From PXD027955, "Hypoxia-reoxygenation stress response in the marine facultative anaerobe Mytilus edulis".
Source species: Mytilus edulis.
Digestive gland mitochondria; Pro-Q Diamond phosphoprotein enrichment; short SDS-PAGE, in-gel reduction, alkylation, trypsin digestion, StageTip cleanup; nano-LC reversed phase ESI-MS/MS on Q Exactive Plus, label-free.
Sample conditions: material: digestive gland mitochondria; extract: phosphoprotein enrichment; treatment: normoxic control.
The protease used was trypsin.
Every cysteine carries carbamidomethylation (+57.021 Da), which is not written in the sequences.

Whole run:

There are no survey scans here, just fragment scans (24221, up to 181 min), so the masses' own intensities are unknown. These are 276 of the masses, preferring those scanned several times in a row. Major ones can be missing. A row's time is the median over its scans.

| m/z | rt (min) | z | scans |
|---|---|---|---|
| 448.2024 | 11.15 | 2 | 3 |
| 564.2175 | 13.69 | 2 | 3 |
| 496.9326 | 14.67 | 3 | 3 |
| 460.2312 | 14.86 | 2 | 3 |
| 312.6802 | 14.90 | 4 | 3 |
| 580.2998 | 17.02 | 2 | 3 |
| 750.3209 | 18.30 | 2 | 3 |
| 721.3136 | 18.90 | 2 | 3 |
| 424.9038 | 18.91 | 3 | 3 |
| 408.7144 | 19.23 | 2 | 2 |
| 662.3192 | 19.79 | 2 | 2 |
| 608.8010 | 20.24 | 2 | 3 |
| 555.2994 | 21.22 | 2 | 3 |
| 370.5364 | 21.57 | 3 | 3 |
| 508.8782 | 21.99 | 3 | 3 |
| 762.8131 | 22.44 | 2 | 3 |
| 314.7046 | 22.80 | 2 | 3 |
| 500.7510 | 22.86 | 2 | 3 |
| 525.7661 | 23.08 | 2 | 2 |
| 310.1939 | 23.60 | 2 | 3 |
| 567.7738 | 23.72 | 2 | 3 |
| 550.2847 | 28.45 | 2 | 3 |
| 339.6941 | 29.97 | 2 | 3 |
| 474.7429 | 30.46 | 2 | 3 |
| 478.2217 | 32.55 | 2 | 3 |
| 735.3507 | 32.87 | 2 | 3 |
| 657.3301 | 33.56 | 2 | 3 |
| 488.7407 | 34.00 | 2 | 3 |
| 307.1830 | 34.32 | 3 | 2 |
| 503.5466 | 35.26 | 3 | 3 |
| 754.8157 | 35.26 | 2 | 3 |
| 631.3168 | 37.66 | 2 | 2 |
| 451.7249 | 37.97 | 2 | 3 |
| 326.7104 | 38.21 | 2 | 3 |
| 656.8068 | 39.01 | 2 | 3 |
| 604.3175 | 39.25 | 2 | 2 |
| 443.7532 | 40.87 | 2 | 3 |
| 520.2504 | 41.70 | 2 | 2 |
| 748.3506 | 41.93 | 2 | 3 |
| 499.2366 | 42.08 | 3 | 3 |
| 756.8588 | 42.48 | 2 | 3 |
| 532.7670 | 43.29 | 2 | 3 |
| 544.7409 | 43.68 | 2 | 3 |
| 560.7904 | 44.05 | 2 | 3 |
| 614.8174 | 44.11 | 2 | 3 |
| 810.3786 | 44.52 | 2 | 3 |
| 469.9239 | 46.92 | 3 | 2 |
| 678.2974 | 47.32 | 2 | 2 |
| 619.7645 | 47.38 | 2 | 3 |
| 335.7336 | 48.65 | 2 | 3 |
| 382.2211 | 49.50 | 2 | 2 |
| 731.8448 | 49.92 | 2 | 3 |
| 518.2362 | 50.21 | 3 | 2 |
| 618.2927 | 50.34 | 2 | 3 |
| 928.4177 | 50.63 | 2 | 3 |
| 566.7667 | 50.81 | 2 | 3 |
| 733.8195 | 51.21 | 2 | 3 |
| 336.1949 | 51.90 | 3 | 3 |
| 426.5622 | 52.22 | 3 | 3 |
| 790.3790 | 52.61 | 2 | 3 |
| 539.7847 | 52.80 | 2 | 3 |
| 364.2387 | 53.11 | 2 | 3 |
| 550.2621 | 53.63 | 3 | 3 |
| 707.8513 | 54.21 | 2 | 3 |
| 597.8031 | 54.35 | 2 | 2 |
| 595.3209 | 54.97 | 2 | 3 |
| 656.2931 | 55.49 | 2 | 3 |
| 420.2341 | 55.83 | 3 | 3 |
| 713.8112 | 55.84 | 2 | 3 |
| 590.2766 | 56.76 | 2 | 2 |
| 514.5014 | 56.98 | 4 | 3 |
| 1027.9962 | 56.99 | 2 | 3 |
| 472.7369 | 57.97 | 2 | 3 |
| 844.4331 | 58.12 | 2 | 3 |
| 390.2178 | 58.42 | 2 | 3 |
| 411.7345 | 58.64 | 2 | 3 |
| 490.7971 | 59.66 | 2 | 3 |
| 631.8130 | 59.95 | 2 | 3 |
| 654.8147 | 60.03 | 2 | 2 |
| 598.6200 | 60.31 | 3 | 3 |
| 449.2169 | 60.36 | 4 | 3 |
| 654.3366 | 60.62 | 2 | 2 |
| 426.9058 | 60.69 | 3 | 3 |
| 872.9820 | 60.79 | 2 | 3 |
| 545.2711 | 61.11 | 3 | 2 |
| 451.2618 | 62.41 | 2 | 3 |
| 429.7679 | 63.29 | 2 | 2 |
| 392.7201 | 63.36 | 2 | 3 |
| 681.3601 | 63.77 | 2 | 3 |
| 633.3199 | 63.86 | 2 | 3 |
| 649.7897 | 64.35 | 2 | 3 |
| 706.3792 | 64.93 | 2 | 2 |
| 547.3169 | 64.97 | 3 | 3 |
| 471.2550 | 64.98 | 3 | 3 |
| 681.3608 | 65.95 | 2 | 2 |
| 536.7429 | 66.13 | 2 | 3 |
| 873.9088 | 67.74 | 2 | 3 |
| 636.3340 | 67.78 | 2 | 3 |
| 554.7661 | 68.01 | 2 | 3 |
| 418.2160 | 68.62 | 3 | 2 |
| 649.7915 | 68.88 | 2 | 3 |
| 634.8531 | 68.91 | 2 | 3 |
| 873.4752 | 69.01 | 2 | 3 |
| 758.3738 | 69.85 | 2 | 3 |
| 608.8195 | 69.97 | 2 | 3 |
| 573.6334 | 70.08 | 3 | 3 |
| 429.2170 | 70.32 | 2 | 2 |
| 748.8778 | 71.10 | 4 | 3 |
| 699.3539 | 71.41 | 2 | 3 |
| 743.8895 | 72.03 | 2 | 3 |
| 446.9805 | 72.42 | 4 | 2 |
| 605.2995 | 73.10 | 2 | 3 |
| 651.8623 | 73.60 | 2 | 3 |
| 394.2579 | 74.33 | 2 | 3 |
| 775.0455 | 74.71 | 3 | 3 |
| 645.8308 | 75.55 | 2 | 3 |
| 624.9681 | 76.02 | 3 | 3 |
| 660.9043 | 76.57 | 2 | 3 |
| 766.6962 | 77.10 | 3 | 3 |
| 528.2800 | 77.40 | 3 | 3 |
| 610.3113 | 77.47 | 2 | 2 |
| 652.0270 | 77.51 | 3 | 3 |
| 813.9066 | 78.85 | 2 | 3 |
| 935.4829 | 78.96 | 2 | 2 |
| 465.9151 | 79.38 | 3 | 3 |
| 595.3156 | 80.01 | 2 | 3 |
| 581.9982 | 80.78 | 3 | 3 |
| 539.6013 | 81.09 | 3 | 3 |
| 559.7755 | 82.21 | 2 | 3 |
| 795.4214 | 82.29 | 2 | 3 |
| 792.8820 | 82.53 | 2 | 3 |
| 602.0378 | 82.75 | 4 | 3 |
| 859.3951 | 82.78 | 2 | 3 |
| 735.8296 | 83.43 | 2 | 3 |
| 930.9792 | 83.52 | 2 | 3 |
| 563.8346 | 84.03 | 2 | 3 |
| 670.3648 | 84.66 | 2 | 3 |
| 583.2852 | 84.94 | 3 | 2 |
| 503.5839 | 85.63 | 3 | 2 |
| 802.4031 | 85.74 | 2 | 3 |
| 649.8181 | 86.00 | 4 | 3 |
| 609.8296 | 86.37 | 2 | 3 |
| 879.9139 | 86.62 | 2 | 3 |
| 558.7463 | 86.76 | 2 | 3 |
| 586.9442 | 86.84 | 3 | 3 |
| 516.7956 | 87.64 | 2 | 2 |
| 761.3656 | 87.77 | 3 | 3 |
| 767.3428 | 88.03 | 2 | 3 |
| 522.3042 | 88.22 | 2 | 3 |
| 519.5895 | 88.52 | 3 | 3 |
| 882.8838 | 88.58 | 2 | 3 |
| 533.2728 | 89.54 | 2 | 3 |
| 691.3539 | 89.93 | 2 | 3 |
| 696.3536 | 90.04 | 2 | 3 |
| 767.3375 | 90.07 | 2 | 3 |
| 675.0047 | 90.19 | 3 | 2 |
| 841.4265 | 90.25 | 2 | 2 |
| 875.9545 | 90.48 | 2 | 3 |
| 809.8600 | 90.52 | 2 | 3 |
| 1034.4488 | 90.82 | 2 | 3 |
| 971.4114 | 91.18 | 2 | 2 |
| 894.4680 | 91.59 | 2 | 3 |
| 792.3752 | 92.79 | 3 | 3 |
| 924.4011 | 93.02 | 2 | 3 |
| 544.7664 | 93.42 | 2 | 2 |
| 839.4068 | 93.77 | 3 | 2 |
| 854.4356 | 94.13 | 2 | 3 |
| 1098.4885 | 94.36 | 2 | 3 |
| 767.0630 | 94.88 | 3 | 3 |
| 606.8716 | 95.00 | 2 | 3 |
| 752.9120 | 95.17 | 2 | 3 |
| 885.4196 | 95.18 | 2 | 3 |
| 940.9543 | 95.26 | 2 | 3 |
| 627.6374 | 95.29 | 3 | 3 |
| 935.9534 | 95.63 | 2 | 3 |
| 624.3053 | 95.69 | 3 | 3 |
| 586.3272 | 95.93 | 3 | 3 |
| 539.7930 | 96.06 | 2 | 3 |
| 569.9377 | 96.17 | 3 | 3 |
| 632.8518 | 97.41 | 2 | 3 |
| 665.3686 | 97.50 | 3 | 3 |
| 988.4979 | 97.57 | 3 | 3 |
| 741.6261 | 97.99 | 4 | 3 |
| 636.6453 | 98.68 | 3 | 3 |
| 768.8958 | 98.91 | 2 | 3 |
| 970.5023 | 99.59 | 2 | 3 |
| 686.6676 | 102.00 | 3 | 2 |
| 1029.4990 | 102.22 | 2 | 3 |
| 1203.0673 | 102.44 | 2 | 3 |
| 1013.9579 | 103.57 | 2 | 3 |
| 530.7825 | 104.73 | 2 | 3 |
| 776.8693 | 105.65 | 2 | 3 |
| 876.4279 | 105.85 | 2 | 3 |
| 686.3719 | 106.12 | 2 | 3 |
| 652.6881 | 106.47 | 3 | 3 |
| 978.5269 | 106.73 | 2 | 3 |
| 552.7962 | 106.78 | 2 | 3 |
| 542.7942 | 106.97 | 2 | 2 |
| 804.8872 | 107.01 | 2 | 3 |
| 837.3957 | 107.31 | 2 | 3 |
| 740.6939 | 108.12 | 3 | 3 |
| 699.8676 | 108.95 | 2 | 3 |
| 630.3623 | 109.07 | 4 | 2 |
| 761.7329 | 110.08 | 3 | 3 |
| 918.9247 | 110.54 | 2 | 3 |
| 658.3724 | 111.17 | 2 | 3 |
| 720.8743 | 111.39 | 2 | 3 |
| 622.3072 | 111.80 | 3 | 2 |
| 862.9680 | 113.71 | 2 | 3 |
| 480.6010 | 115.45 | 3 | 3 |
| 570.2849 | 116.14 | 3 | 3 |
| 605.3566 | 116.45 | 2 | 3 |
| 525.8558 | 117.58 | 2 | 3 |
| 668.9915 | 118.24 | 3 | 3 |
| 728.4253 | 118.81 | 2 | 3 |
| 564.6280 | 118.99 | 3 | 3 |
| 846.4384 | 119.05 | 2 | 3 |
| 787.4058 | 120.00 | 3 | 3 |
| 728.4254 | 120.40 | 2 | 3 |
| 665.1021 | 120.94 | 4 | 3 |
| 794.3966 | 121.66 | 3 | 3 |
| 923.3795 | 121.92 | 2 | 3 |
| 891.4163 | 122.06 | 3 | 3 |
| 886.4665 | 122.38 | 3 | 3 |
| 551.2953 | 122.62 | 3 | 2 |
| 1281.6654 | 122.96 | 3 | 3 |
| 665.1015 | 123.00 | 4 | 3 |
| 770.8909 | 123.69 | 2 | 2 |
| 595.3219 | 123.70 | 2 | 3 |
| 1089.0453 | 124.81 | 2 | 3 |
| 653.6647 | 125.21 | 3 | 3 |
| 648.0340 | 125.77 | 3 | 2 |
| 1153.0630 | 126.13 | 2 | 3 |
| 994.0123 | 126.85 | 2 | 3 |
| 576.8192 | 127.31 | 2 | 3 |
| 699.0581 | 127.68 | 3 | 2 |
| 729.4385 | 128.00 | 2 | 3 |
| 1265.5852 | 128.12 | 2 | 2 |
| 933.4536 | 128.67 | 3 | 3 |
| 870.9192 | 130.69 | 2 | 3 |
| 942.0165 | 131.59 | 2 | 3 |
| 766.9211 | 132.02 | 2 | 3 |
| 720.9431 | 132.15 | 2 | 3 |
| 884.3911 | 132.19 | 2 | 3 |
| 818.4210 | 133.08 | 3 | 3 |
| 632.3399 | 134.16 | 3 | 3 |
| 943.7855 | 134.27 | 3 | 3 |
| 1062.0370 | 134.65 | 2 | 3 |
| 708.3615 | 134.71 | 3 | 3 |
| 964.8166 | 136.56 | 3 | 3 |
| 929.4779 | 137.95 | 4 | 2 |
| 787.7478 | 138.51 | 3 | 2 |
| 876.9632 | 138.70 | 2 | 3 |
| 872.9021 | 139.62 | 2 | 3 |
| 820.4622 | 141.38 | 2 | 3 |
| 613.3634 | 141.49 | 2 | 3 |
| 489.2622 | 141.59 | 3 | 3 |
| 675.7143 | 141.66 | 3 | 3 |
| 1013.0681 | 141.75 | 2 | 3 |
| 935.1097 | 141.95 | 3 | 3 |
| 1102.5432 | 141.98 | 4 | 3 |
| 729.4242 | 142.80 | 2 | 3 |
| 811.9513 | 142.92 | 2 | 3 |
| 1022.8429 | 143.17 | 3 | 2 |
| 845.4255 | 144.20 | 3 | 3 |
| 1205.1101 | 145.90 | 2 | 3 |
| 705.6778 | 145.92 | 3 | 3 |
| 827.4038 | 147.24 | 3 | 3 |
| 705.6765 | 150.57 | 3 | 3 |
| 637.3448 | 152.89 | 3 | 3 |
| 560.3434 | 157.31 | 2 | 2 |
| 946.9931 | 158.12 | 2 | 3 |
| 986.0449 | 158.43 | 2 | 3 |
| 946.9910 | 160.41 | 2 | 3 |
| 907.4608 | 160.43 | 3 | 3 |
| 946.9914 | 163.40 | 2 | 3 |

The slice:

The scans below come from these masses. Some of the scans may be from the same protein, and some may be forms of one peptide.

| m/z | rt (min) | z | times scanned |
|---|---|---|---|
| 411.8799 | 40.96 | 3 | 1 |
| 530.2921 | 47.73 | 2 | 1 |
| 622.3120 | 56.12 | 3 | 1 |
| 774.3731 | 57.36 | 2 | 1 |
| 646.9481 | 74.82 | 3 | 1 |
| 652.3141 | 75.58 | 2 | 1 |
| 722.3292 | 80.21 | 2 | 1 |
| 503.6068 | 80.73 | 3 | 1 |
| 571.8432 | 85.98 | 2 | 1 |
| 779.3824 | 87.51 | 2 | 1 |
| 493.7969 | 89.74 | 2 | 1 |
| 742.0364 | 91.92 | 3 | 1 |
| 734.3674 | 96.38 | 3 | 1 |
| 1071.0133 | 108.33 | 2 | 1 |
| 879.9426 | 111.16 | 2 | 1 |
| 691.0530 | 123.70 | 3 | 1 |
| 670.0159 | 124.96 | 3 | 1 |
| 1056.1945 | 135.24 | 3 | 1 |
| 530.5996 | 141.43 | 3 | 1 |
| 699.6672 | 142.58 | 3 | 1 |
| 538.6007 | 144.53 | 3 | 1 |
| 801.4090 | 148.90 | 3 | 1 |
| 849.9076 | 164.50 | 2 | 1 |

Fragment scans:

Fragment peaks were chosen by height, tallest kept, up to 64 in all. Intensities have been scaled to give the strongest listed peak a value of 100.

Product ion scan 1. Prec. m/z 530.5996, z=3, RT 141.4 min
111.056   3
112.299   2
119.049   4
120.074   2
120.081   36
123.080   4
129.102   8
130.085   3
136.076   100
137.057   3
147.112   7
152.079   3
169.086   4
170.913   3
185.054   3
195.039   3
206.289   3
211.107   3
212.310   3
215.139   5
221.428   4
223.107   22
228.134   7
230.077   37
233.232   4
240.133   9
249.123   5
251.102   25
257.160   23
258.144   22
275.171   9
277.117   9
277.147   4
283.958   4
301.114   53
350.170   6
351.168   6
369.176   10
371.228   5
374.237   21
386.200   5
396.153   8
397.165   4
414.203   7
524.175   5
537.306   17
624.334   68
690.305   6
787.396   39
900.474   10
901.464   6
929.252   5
Peptide: DNALFELYSYVQK, probability 99%
Protein: PLXNA (MEDL_5038, A0A8S3Q238)
Assignments: {"imm F": 120.081, "y1-H2O": 129.102, "y1-NH3": 130.085, "imm Y": 136.076, "y1": 147.112, "YS-CO internal": 223.107, "VQ internal": 228.134, "b2": 230.077, "FE-CO internal": 249.123, "YS internal": 251.102, "y2-H2O": 257.160, "y2-NH3": 258.144, "y2": 275.171, "FE internal": 277.117, "b3": 301.114, "SYV internal": 350.170, "y3": 374.237, "a4": 386.200, "b4-NH3": 397.165, "b4": 414.203, "y4": 537.306, "y5": 624.334, "b6": 690.305, "y6": 787.396, "y7": 900.474}

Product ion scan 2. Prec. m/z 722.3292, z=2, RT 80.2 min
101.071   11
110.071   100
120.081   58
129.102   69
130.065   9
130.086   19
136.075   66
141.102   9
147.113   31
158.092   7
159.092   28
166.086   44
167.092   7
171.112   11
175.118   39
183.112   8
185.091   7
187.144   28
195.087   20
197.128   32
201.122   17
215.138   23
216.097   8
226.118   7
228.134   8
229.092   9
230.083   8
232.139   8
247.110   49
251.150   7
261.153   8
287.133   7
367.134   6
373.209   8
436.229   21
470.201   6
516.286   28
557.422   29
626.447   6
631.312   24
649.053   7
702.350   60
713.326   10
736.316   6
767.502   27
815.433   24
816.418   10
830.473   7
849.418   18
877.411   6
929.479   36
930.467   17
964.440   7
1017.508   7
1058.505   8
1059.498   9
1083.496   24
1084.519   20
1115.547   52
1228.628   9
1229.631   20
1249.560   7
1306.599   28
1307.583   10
Peptide: HGGDLDNLADNFR, probability 85%
Protein: Lon protease homolog 2, peroxisomal (MEDL_45460, A0A8S3TQY6)
Assignments: {"imm H": 110.071, "imm F": 120.081, "y1-NH3": 158.092, "a2": 167.092, "y1": 175.118, "b2": 195.087, "b4": 367.134, "y3": 436.229, "precursor-H2O++": 713.326, "y7": 849.418, "y8": 964.440, "y11": 1249.560, "y12": 1306.599}

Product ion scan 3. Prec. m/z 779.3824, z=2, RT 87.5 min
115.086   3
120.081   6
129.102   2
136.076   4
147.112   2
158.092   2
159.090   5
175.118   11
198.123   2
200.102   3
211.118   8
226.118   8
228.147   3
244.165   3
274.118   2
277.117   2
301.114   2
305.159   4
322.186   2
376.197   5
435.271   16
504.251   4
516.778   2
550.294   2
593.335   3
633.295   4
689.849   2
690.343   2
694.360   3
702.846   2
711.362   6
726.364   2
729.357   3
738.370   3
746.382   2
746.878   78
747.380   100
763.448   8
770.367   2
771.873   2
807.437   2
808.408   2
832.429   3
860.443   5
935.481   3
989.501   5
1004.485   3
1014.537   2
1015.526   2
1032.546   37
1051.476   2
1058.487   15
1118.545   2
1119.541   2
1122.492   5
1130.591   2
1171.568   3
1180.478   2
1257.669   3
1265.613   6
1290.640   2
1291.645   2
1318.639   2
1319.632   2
Peptide: ARFEELNM[Oxidation]DLFR via the M+1 peak, probability 90%
Protein: HSPA5 (MEDL_40066, A0A8S3T5E1)
Assignments: {"imm F": 120.081, "y1-NH3": 158.092, "y1": 175.118, "b2-NH3": 211.118, "b2": 228.147, "y2-NH3": 305.159, "y2": 322.186, "y3": 435.271, "b4": 504.251, "y4": 550.294, "b5": 633.295, "b6-NH3": 729.357, "b6": 746.382, "precursor-CH4SO++": 746.878, "y6-CH4SO": 747.380, "precursor-NH3++": 770.367, "a7": 832.429, "b7": 860.443, "y8-CH4SO": 989.501, "b9-CH4SO": 1058.487, "y9-CH4SO": 1118.545, "y9-CH4SO 13C": 1119.541, "b9": 1122.492, "b10-CH4SO": 1171.568, "y10-CH4SO": 1265.613, "b11-CH4SO": 1318.639, "b11-CH4SO 13C": 1319.632}

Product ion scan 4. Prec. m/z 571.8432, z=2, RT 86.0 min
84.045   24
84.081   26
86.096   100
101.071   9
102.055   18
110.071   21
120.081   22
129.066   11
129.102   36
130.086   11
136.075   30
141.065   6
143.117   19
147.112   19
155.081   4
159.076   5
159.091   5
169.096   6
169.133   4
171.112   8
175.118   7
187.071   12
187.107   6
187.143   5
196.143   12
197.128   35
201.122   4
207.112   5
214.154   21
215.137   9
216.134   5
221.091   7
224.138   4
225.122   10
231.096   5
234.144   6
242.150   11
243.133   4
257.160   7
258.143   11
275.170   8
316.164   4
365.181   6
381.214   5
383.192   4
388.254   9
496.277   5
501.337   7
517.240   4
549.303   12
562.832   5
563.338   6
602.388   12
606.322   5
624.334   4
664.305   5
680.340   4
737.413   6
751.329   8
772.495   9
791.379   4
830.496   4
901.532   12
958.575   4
Peptide: QIEGLTLLQK, probability 99%
Protein: Lon protease homolog 2, peroxisomal (MEDL_45460, A0A8S3TQY6)
Assignments: {"imm E-H2O": 84.045, "imm K-NH3": 84.081, "imm L/I": 86.096, "a1": 101.071, "imm E": 102.055, "y1-H2O": 129.102, "y1-NH3": 130.086, "y1": 147.112, "a2": 214.154, "b2-H2O": 224.138, "b2-NH3": 225.122, "b2": 242.150, "y2-H2O": 257.160, "y2-NH3": 258.143, "y2": 275.170, "y3": 388.254, "y4": 501.337, "precursor-H2O++": 562.832, "precursor-H2O++ 13C": 563.338, "y5": 602.388, "b6-H2O": 624.334, "b7-H2O": 737.413, "y7": 772.495, "y8": 901.532}

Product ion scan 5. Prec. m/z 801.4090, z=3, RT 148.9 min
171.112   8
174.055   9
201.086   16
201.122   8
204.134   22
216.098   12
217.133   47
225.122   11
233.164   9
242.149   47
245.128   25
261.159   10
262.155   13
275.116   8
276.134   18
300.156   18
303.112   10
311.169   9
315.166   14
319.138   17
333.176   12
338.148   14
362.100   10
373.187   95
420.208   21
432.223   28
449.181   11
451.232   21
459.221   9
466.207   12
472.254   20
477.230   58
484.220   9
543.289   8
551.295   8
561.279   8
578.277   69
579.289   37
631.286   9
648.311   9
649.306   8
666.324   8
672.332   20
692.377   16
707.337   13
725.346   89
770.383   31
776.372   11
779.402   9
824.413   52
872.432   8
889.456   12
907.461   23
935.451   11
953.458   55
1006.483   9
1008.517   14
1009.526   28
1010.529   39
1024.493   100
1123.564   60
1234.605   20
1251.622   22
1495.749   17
Peptide: unassigned
Some peaks fit a peptide that may have been co-isolated: IQWFLSQPFQVAEVFTGSEGK, charge 3, m/z 800.08; its peaks: y2 204.134, b2 242.149, y3 333.176, y4 420.208, y5 477.230, y6 578.277, y7 725.346, y8 824.413, y9 953.458, y10 1024.493, y11 1123.564, y12 1251.622, y14 1495.749

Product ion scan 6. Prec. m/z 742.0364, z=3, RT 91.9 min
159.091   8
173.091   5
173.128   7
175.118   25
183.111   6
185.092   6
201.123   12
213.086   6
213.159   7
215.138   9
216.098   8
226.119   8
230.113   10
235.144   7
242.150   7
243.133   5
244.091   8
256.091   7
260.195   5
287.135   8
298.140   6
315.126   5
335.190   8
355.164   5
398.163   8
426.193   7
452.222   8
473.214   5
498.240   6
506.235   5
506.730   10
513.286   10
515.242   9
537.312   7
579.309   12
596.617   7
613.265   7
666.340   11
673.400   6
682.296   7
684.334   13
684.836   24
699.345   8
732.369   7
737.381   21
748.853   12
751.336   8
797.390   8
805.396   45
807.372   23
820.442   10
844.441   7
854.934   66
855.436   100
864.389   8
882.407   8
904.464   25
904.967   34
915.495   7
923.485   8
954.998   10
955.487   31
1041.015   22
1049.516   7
Peptide: no peptide assigned

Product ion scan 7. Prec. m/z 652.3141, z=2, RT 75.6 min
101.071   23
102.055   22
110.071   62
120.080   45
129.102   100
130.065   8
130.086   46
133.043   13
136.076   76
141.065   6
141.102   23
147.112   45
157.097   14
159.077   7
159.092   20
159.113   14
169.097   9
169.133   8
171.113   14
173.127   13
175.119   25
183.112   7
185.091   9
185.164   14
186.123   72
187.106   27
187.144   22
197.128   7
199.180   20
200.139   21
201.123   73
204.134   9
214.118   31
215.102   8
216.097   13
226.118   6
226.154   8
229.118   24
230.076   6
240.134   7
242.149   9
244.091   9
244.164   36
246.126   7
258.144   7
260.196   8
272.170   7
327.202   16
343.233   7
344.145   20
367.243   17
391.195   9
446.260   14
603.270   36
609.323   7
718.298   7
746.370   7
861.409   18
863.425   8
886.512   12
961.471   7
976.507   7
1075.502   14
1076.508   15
Peptide: DLDVDHYGLEK, probability 99%
Protein: Lon protease homolog 2, peroxisomal (MEDL_45460, A0A8S3TQY6)
Assignments: {"imm E": 102.055, "imm H": 110.071, "y1-H2O": 129.102, "y1-NH3": 130.086, "imm Y": 136.076, "y1": 147.112, "a2": 201.123, "b2": 229.118, "y2-H2O": 258.144, "b3": 344.145, "y4": 446.260, "y5": 609.323, "y7": 861.409, "y9": 1075.502, "y9 13C": 1076.508}
Probably co-isolated: NVLLNDQYVPK, charge 2, m/z 651.86; its peaks: b2 214.118, y2 244.164, b3 327.202, y3 343.233, y7 863.425, y8 976.507

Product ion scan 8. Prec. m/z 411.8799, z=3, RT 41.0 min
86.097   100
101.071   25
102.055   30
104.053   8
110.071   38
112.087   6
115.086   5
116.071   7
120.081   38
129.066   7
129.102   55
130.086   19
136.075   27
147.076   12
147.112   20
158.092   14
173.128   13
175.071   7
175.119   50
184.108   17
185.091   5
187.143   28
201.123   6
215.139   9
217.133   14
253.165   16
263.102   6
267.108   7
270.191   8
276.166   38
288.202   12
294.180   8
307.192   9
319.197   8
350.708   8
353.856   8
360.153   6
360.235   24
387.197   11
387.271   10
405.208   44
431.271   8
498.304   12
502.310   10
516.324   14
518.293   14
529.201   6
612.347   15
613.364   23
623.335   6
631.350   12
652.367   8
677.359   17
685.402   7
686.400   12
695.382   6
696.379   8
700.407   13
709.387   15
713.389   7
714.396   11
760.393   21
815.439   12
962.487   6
Peptide: SSPFDSPGVGKR, probability 99%
Protein: E3 ubiquitin-protein ligase CBL (MEDL_9530, A0A8S3QJ78)
Assignments: {"imm R-NH3": 112.087, "imm F": 120.081, "a2": 147.076, "y1-NH3": 158.092, "b2": 175.071, "y1": 175.119, "y6++": 307.192, "y7++": 350.708, "y10+++": 353.856, "y3": 360.235, "y5": 516.324, "y7": 700.407, "y8": 815.439}

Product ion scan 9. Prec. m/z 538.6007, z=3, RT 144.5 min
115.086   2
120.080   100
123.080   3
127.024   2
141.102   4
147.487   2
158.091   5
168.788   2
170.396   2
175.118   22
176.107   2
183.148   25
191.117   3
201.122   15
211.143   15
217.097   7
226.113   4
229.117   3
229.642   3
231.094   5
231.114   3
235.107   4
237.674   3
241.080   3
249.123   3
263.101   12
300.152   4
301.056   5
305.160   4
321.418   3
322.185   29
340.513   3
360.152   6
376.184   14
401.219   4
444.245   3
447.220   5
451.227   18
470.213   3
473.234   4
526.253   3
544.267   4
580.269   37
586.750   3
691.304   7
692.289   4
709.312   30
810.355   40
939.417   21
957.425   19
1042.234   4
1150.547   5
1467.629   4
Peptide: FDLAPLFTEEEFR, probability 99%
Protein: Glycylpeptide N-tetradecanoyltransferase (MEDL_43, A0A8S3PP09)
Assignments: {"imm F": 120.080, "y1-NH3": 158.091, "y1": 175.118, "PL-CO internal": 183.148, "DL-CO internal": 201.122, "PL internal": 211.143, "DL internal": 229.117, "TE internal": 231.094, "a2": 235.107, "FT internal": 249.123, "b2": 263.101, "DLA internal": 300.152, "y2-NH3": 305.160, "y2": 322.185, "b3": 376.184, "b4": 447.220, "y3": 451.227, "y7-H2O++": 470.213, "b5": 544.267, "y4": 580.269, "y5-H2O": 691.304, "y5-NH3": 692.289, "y5": 709.312, "y6": 810.355, "y7-H2O": 939.417, "y7": 957.425}

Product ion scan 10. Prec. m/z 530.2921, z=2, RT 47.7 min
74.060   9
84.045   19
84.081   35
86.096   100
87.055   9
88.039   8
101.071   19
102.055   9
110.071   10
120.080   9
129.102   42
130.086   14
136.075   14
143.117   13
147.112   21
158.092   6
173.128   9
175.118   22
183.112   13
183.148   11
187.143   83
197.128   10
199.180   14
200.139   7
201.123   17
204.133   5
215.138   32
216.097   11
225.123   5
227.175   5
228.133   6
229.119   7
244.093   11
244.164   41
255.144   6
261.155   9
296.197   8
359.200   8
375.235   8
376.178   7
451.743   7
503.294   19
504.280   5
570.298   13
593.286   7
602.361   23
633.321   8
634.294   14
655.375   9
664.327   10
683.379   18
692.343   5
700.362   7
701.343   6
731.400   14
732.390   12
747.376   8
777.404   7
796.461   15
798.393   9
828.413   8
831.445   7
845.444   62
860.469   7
Peptide: TLNEVQSLR, probability 99%
Protein: BAIAP3 (MEDL_2765, A0A8S3PVJ2)
Assignments: {"a1": 74.060, "imm E-H2O": 84.045, "imm L/I": 86.096, "imm N": 87.055, "imm Q": 101.071, "imm E": 102.055, "y1-NH3": 158.092, "y1": 175.118, "a2": 187.143, "b2-H2O": 197.128, "b2": 215.138, "y3": 375.235, "y4": 503.294, "y5": 602.361, "y6": 731.400, "y7-NH3": 828.413, "y7": 845.444}

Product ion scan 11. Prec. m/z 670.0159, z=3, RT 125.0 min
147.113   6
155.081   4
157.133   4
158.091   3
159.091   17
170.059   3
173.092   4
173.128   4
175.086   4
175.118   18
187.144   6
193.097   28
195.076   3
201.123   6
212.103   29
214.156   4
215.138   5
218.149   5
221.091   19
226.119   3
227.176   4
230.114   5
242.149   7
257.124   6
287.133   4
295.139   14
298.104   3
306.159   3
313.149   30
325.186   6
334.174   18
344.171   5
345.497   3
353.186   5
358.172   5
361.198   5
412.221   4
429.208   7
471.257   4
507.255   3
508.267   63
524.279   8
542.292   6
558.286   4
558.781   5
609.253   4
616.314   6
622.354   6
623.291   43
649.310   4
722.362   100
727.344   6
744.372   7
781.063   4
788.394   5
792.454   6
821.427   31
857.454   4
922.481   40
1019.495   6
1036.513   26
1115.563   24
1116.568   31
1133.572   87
Peptide: GYIATQGALPNTVVDFWR, probability 99%
Protein: Tyrosine-protein phosphatase non-receptor type (MEDL_4107, A0A8S3PZ24)
Assignments: {"AT-H2O internal": 155.081, "y1-NH3": 158.091, "imm W": 159.091, "AT internal": 173.092, "TV-CO internal": 173.128, "y1": 175.118, "a2": 193.097, "TV internal": 201.123, "PN internal": 212.103, "b2": 221.091, "TQ internal": 230.114, "GAL internal": 242.149, "QGA internal": 257.124, "TQG internal": 287.133, "PNT-H2O internal": 295.139, "PNT internal": 313.149, "LPN internal": 325.186, "b3": 334.174, "y2-NH3": 344.171, "ATQG internal": 358.172, "y2": 361.198, "PNTV internal": 412.221, "y3": 508.267, "y9-H2O++": 558.286, "y9-NH3++": 558.781, "b6-H2O": 616.314, "y4": 623.291, "y5": 722.362, "b8-H2O": 744.372, "y6": 821.427, "b9-H2O": 857.454, "y7": 922.481, "y8-NH3": 1019.495, "y8": 1036.513, "y9-H2O": 1115.563, "y9-H2O 13C": 1116.568, "y9": 1133.572}

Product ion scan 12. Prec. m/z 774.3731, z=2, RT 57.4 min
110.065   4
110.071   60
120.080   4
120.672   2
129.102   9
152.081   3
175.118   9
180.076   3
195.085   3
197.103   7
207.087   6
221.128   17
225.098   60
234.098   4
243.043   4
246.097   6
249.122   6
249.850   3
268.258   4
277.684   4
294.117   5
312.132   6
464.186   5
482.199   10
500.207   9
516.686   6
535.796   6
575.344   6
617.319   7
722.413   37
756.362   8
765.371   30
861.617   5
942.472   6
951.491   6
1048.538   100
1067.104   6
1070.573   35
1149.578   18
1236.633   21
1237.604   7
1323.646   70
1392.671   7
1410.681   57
Peptide: HSSSTPNDFTLSVR, probability 99%
Protein: Tyrosine-protein phosphatase non-receptor type (MEDL_4107, A0A8S3PZ24)
Assignments: {"imm H": 110.071, "imm F": 120.080, "y1": 175.118, "a2": 197.103, "b2-H2O": 207.087, "FT-CO internal": 221.128, "b2": 225.098, "FT internal": 249.122, "b3-H2O": 294.117, "b3": 312.132, "b5-H2O": 482.199, "b5": 500.207, "y5": 575.344, "y6": 722.413, "precursor-H2O++": 765.371, "y8": 951.491, "y9": 1048.538, "y10": 1149.578, "y11": 1236.633, "y12": 1323.646, "y13-H2O": 1392.671, "y13": 1410.681}

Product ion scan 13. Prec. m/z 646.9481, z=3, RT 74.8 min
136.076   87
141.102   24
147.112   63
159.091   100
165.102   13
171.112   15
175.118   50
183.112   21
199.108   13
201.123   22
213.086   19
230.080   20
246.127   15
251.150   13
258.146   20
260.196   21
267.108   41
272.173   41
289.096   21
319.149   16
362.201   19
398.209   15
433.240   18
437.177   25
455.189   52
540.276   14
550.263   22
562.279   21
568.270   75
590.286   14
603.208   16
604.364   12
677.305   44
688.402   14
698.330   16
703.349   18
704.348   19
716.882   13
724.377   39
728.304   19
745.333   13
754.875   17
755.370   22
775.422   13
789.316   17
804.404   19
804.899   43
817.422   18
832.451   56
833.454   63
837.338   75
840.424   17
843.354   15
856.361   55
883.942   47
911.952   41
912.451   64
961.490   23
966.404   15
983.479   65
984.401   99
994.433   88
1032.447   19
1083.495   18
Peptide: HESTICQVFCDEASQK, probability 99%
Protein: Very long-chain specific acyl-CoA dehydrogenase, mitochondrial (MEDL_37717, A0A8S3T6B8)
Assignments: {"y1": 147.112, "y2-NH3": 258.146, "b2": 267.108, "y3": 362.201, "y4": 433.240, "b4-H2O": 437.177, "b4": 455.189, "a5": 540.276, "b5-H2O": 550.263, "y5": 562.279, "b5": 568.270, "y6": 677.305, "b6": 728.304, "b13++": 789.316, "y7": 837.338, "b7": 856.361, "y8-H2O": 966.404, "y8": 984.401, "y9": 1083.495}

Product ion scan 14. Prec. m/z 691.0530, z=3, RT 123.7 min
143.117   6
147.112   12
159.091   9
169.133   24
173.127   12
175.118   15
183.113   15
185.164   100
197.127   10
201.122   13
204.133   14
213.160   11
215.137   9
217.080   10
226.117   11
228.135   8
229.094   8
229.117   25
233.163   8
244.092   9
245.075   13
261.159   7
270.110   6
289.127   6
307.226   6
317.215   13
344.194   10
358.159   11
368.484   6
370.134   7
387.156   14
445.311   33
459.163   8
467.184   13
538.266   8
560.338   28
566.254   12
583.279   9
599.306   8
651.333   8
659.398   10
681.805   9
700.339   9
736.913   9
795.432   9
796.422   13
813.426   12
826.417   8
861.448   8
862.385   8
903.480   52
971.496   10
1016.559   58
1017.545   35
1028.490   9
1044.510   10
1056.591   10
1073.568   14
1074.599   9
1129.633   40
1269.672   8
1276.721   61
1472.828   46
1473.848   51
Peptide: LVGTNNPVFLLDEVDKLGK, probability 99%
Protein: Lon protease homolog 2, peroxisomal (MEDL_45460, A0A8S3TQY6)
Assignments: {"y1": 147.112, "PV-CO internal": 169.133, "a2": 185.164, "PV internal": 197.127, "LD-CO internal": 201.122, "y2": 204.133, "b2": 213.160, "DE-CO internal": 217.080, "NN internal": 229.094, "LD internal": 229.117, "FL-CO internal": 233.163, "DE internal": 245.075, "FL internal": 261.159, "y3": 317.215, "PVF internal": 344.194, "LDE internal": 358.159, "y4": 445.311, "y5": 560.338, "b6": 599.306, "y6": 659.398, "y13++": 736.913, "b8": 795.432, "y8": 903.480, "y9": 1016.559, "y10": 1129.633, "y11": 1276.721, "y13": 1472.828}

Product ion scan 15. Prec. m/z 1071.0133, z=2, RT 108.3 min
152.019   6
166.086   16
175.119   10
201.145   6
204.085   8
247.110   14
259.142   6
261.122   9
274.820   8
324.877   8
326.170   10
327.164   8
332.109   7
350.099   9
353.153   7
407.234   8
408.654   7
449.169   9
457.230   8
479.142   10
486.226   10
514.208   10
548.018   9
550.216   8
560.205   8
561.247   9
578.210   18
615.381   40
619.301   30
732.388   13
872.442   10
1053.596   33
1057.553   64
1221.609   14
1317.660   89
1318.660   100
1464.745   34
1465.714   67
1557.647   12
Peptide: VM[Oxidation]SDEVFPYPEVLTNEQK, probability 90%
Protein: Very long-chain specific acyl-CoA dehydrogenase, mitochondrial (MEDL_37717, A0A8S3T6B8)
Assignments: {"b2": 247.110, "PEV internal": 326.170, "SDE internal": 332.109, "M[Oxidation]SD internal": 350.099, "b4": 449.169, "M[Oxidation]SDE internal": 479.142, "a5": 550.216, "b5-H2O": 560.205, "b5": 578.210, "y5": 619.301, "y6": 732.388, "y9": 1057.553, "y11": 1317.660, "y11 13C": 1318.660, "y12": 1464.745}

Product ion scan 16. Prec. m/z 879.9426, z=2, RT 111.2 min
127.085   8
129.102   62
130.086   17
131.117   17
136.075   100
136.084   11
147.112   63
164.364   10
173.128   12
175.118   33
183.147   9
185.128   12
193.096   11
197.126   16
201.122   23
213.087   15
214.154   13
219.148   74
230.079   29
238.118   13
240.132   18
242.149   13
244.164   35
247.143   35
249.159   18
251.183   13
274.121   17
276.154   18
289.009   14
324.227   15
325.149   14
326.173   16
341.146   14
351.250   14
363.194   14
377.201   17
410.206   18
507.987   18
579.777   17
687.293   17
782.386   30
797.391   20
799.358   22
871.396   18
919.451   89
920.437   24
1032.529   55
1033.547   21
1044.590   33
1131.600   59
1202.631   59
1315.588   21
Peptide: FVYM[Oxidation]AVLHYLETEK, probability 99%
Protein: Tyrosine-protein phosphatase non-receptor type (MEDL_4107, A0A8S3PZ24)
Assignments: {"y1-H2O": 129.102, "y1-NH3": 130.086, "imm Y": 136.075, "y1": 147.112, "a2": 219.148, "b2": 247.143, "y2": 276.154, "y3": 377.201, "b3": 410.206, "y6": 782.386, "y13-H2O++": 797.391, "y7": 919.451, "y8": 1032.529, "y9": 1131.600, "y10": 1202.631}

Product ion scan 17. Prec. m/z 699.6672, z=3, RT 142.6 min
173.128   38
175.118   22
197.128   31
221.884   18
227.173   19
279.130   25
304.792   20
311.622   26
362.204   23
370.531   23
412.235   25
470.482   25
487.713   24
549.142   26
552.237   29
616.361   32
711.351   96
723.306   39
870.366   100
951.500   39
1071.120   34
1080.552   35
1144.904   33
Peptide: VHEADGNFFESFTALAWR, probability 90%
Protein: BAIAP3 (MEDL_2765, A0A8S3PVJ2)
Assignments: {"y1": 175.118, "b5": 552.237, "y5": 616.361, "b7": 723.306, "b8": 870.366, "y8": 951.500, "y9": 1080.552}

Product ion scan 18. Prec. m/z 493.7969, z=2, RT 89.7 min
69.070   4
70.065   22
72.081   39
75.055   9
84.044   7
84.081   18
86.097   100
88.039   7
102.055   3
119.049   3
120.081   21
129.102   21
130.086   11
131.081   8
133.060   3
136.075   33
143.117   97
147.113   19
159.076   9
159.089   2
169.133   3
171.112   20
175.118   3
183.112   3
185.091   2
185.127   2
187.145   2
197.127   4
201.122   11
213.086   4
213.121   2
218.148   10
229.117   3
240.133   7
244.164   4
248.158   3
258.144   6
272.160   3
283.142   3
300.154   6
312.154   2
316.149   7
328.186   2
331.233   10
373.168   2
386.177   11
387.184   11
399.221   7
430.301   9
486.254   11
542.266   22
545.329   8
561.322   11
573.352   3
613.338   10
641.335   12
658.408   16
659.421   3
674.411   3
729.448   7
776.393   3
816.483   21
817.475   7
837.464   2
Peptide: GISALDVLAK, probability 99%
Protein: BAIAP3 (MEDL_2765, A0A8S3PVJ2)
Assignments: {"imm V": 72.081, "imm K-NH3": 84.081, "imm L/I": 86.097, "imm D": 88.039, "y1-H2O": 129.102, "y1-NH3": 130.086, "SA-CO internal": 131.081, "a2": 143.117, "y1": 147.113, "SA internal": 159.076, "b2": 171.112, "AL internal": 185.127, "y2-NH3": 201.122, "y2": 218.148, "LD internal": 229.117, "b3-H2O": 240.133, "b3": 258.144, "ISA internal": 272.160, "ALD internal": 300.154, "LDV internal": 328.186, "y3": 331.233, "SALD internal": 387.184, "ALDV internal": 399.221, "y4": 430.301, "y5": 545.329, "y6": 658.408, "y7": 729.448, "y8": 816.483}

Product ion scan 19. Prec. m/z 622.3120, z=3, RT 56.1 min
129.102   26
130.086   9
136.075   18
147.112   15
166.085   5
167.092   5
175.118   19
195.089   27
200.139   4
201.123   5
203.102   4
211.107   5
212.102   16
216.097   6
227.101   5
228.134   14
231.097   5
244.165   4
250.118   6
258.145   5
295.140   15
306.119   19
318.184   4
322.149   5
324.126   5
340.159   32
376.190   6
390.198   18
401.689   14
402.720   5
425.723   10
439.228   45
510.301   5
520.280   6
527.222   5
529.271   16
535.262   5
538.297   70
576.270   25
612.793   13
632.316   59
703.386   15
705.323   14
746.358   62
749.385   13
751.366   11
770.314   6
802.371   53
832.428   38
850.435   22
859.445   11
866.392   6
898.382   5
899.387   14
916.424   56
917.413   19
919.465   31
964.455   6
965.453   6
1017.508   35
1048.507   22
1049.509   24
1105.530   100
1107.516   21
Peptide: TTHVVPNTVNPEWNEK, probability 99%
Protein: BAIAP3 (MEDL_2765, A0A8S3PVJ2)
Assignments: {"y1-H2O": 129.102, "y1-NH3": 130.086, "y1": 147.112, "TV internal": 201.123, "b2": 203.102, "PN internal": 212.102, "NT internal": 216.097, "PE internal": 227.101, "y2-H2O": 258.145, "b3-H2O": 322.149, "b3": 340.159, "y3": 390.198, "y6++": 401.689, "b8++": 425.723, "b4": 439.228, "a5": 510.301, "b5-H2O": 520.280, "NPEW internal": 527.222, "b5": 538.297, "y4": 576.270, "y5": 705.323, "b7": 749.385, "y6": 802.371, "b8-H2O": 832.428, "b8": 850.435, "y7-NH3": 899.387, "y7": 916.424}

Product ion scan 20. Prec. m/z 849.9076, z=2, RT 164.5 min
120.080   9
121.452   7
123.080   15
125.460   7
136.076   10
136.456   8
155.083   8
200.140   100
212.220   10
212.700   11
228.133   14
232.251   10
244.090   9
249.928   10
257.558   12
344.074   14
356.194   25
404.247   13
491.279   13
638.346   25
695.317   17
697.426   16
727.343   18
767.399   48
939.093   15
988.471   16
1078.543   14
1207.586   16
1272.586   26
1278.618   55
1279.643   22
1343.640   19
Peptide: no reliable match

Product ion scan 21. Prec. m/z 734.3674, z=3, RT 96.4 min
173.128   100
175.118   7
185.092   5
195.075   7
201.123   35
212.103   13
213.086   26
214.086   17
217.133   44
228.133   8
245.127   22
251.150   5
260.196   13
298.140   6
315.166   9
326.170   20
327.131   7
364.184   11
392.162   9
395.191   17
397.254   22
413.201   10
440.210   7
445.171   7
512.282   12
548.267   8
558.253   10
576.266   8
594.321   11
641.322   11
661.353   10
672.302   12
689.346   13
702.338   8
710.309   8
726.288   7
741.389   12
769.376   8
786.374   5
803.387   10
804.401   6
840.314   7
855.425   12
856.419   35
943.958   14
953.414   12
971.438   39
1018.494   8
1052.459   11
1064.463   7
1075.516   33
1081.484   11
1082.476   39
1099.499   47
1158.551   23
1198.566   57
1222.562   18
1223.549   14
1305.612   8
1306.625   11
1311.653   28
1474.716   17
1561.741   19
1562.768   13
Peptide: SINPDLSYLVQDSQEDHIK, probability 90%
Protein: E3 ubiquitin-protein ligase CBL (MEDL_9530, A0A8S3QJ78)
Assignments: {"a2": 173.128, "PD-CO internal": 185.092, "b2": 201.123, "NP internal": 212.103, "PD internal": 213.086, "IN internal": 228.133, "HI internal": 251.150, "y2": 260.196, "b3-NH3": 298.140, "b3": 315.166, "PDL internal": 326.170, "NPD internal": 327.131, "LSY internal": 364.184, "b4-NH3": 395.191, "y3": 397.254, "PDLS internal": 413.201, "INPD internal": 440.210, "y4": 512.282, "PDLSY internal": 576.266, "y5": 641.322, "PDLSYL internal": 689.346, "y6": 769.376, "y7": 856.419, "y16++": 943.958, "y8": 971.438, "y9-H2O": 1081.484, "y9-NH3": 1082.476, "y9": 1099.499, "y10": 1198.566, "y11": 1311.653, "y12": 1474.716, "y13": 1561.741}

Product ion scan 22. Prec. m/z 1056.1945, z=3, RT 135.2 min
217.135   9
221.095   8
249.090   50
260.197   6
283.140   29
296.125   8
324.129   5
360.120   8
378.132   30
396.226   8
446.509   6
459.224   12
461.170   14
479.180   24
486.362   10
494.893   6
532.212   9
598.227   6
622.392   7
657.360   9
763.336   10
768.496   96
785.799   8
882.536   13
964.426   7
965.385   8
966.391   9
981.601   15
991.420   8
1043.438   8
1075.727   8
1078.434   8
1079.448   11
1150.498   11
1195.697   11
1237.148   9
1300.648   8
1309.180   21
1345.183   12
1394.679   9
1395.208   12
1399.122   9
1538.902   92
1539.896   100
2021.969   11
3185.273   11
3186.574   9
Peptide: no confident match

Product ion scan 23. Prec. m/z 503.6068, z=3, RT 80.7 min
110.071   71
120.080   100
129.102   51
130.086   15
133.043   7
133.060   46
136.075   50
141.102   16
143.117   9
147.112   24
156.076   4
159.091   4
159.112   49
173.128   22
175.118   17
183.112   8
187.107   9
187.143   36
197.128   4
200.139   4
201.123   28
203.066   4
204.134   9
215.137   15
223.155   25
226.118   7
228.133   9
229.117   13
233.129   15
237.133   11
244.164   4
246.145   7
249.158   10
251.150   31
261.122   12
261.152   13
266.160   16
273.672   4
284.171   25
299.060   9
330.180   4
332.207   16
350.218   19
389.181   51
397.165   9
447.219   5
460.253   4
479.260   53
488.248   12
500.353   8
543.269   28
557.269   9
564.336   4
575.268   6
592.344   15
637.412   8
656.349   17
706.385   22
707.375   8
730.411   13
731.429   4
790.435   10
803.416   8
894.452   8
Peptide: HLVEINFLCVHK, probability 99%
Protein: Glycylpeptide N-tetradecanoyltransferase (MEDL_43, A0A8S3PP09)
Assignments: {"imm H": 110.071, "imm F": 120.080, "y1-H2O": 129.102, "y1-NH3": 130.086, "imm C(cam)": 133.043, "y1": 147.112, "IN-CO internal": 200.139, "VE-CO internal": 201.123, "a2": 223.155, "IN internal": 228.133, "VE internal": 229.117, "VH internal": 237.133, "b2": 251.150, "y2-H2O": 266.160, "y2": 284.171, "b3-H2O": 332.207, "b3": 350.218, "CVH internal": 397.165, "b4": 479.260, "y4": 543.269, "b5": 592.344, "y5": 656.349, "b6": 706.385, "y6": 803.416}

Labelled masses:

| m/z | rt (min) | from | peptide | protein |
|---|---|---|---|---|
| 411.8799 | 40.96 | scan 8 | SSPFDSPGVGKR | E3 ubiquitin-protein ligase CBL (A0A8S3QJ78) |
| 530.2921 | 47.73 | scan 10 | TLNEVQSLR | BAIAP3 (A0A8S3PVJ2) |
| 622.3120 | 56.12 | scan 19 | TTHVVPNTVNPEWNEK | BAIAP3 (A0A8S3PVJ2) |
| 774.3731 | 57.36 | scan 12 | HSSSTPNDFTLSVR | Tyrosine-protein phosphatase non-receptor type (A0A8S3PZ24) |
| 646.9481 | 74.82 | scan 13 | HESTICQVFCDEASQK | Very long-chain specific acyl-CoA dehydrogenase, mitochondrial (A0A8S3T6B8) |
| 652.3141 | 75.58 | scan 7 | DLDVDHYGLEK | Lon protease homolog 2, peroxisomal (A0A8S3TQY6) |
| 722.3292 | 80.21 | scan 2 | HGGDLDNLADNFR | Lon protease homolog 2, peroxisomal (A0A8S3TQY6) |
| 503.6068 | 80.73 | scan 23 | HLVEINFLCVHK | Glycylpeptide N-tetradecanoyltransferase (A0A8S3PP09) |
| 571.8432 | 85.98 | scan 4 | QIEGLTLLQK | Lon protease homolog 2, peroxisomal (A0A8S3TQY6) |
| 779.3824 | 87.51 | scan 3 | ARFEELNM[Oxidation]DLFR via the M+1 peak | HSPA5 (A0A8S3T5E1) |
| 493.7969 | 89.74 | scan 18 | GISALDVLAK | BAIAP3 (A0A8S3PVJ2) |
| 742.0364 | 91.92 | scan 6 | unknown | - |
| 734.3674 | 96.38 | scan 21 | SINPDLSYLVQDSQEDHIK | E3 ubiquitin-protein ligase CBL (A0A8S3QJ78) |
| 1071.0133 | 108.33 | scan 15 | VM[Oxidation]SDEVFPYPEVLTNEQK | Very long-chain specific acyl-CoA dehydrogenase, mitochondrial (A0A8S3T6B8) |
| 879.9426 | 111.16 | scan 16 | FVYM[Oxidation]AVLHYLETEK | Tyrosine-protein phosphatase non-receptor type (A0A8S3PZ24) |
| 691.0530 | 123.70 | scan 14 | LVGTNNPVFLLDEVDKLGK | Lon protease homolog 2, peroxisomal (A0A8S3TQY6) |
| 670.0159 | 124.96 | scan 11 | GYIATQGALPNTVVDFWR | Tyrosine-protein phosphatase non-receptor type (A0A8S3PZ24) |
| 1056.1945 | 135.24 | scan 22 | unknown | - |
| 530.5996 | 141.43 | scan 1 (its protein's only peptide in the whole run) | DNALFELYSYVQK | PLXNA (A0A8S3Q238) (rests on one peptide) |
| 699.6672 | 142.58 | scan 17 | VHEADGNFFESFTALAWR | BAIAP3 (A0A8S3PVJ2) |
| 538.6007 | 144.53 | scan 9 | FDLAPLFTEEEFR | Glycylpeptide N-tetradecanoyltransferase (A0A8S3PP09) |
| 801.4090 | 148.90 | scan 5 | unknown | - |
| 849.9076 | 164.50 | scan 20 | unknown | - |

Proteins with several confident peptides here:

- Scans 2, 4, 7 and 14: 4 peptides of Lon protease homolog 2, peroxisomal (MEDL_45460, A0A8S3TQY6). These scans cover residues 138-150, 220-229, 344-354 and 437-455 of its 854 residues.
- Scans 8 and 21: 2 peptides of E3 ubiquitin-protein ligase CBL (MEDL_9530, A0A8S3QJ78). These scans cover residues 128-146 and 289-300 of its 528 residues.
- Scans 9 and 23: 2 peptides of Glycylpeptide N-tetradecanoyltransferase (MEDL_43, A0A8S3PP09). These scans cover residues 300-311 and 419-431 of its 554 residues.
- Scans 10, 17, 18 and 19: 4 peptides of BAIAP3 (MEDL_2765, A0A8S3PVJ2). These scans cover residues 57-74, 254-269, 301-309 and 1175-1184 of its 1208 residues.
- Scans 11, 12 and 16: 3 peptides of Tyrosine-protein phosphatase non-receptor type (MEDL_4107, A0A8S3PZ24). These scans cover residues 55-68, 374-391 and 577-590 of its 660 residues.
- Scans 13 and 15: 2 peptides of Very long-chain specific acyl-CoA dehydrogenase, mitochondrial (MEDL_37717, A0A8S3T6B8). These scans cover residues 77-94 and 593-608 of its 649 residues.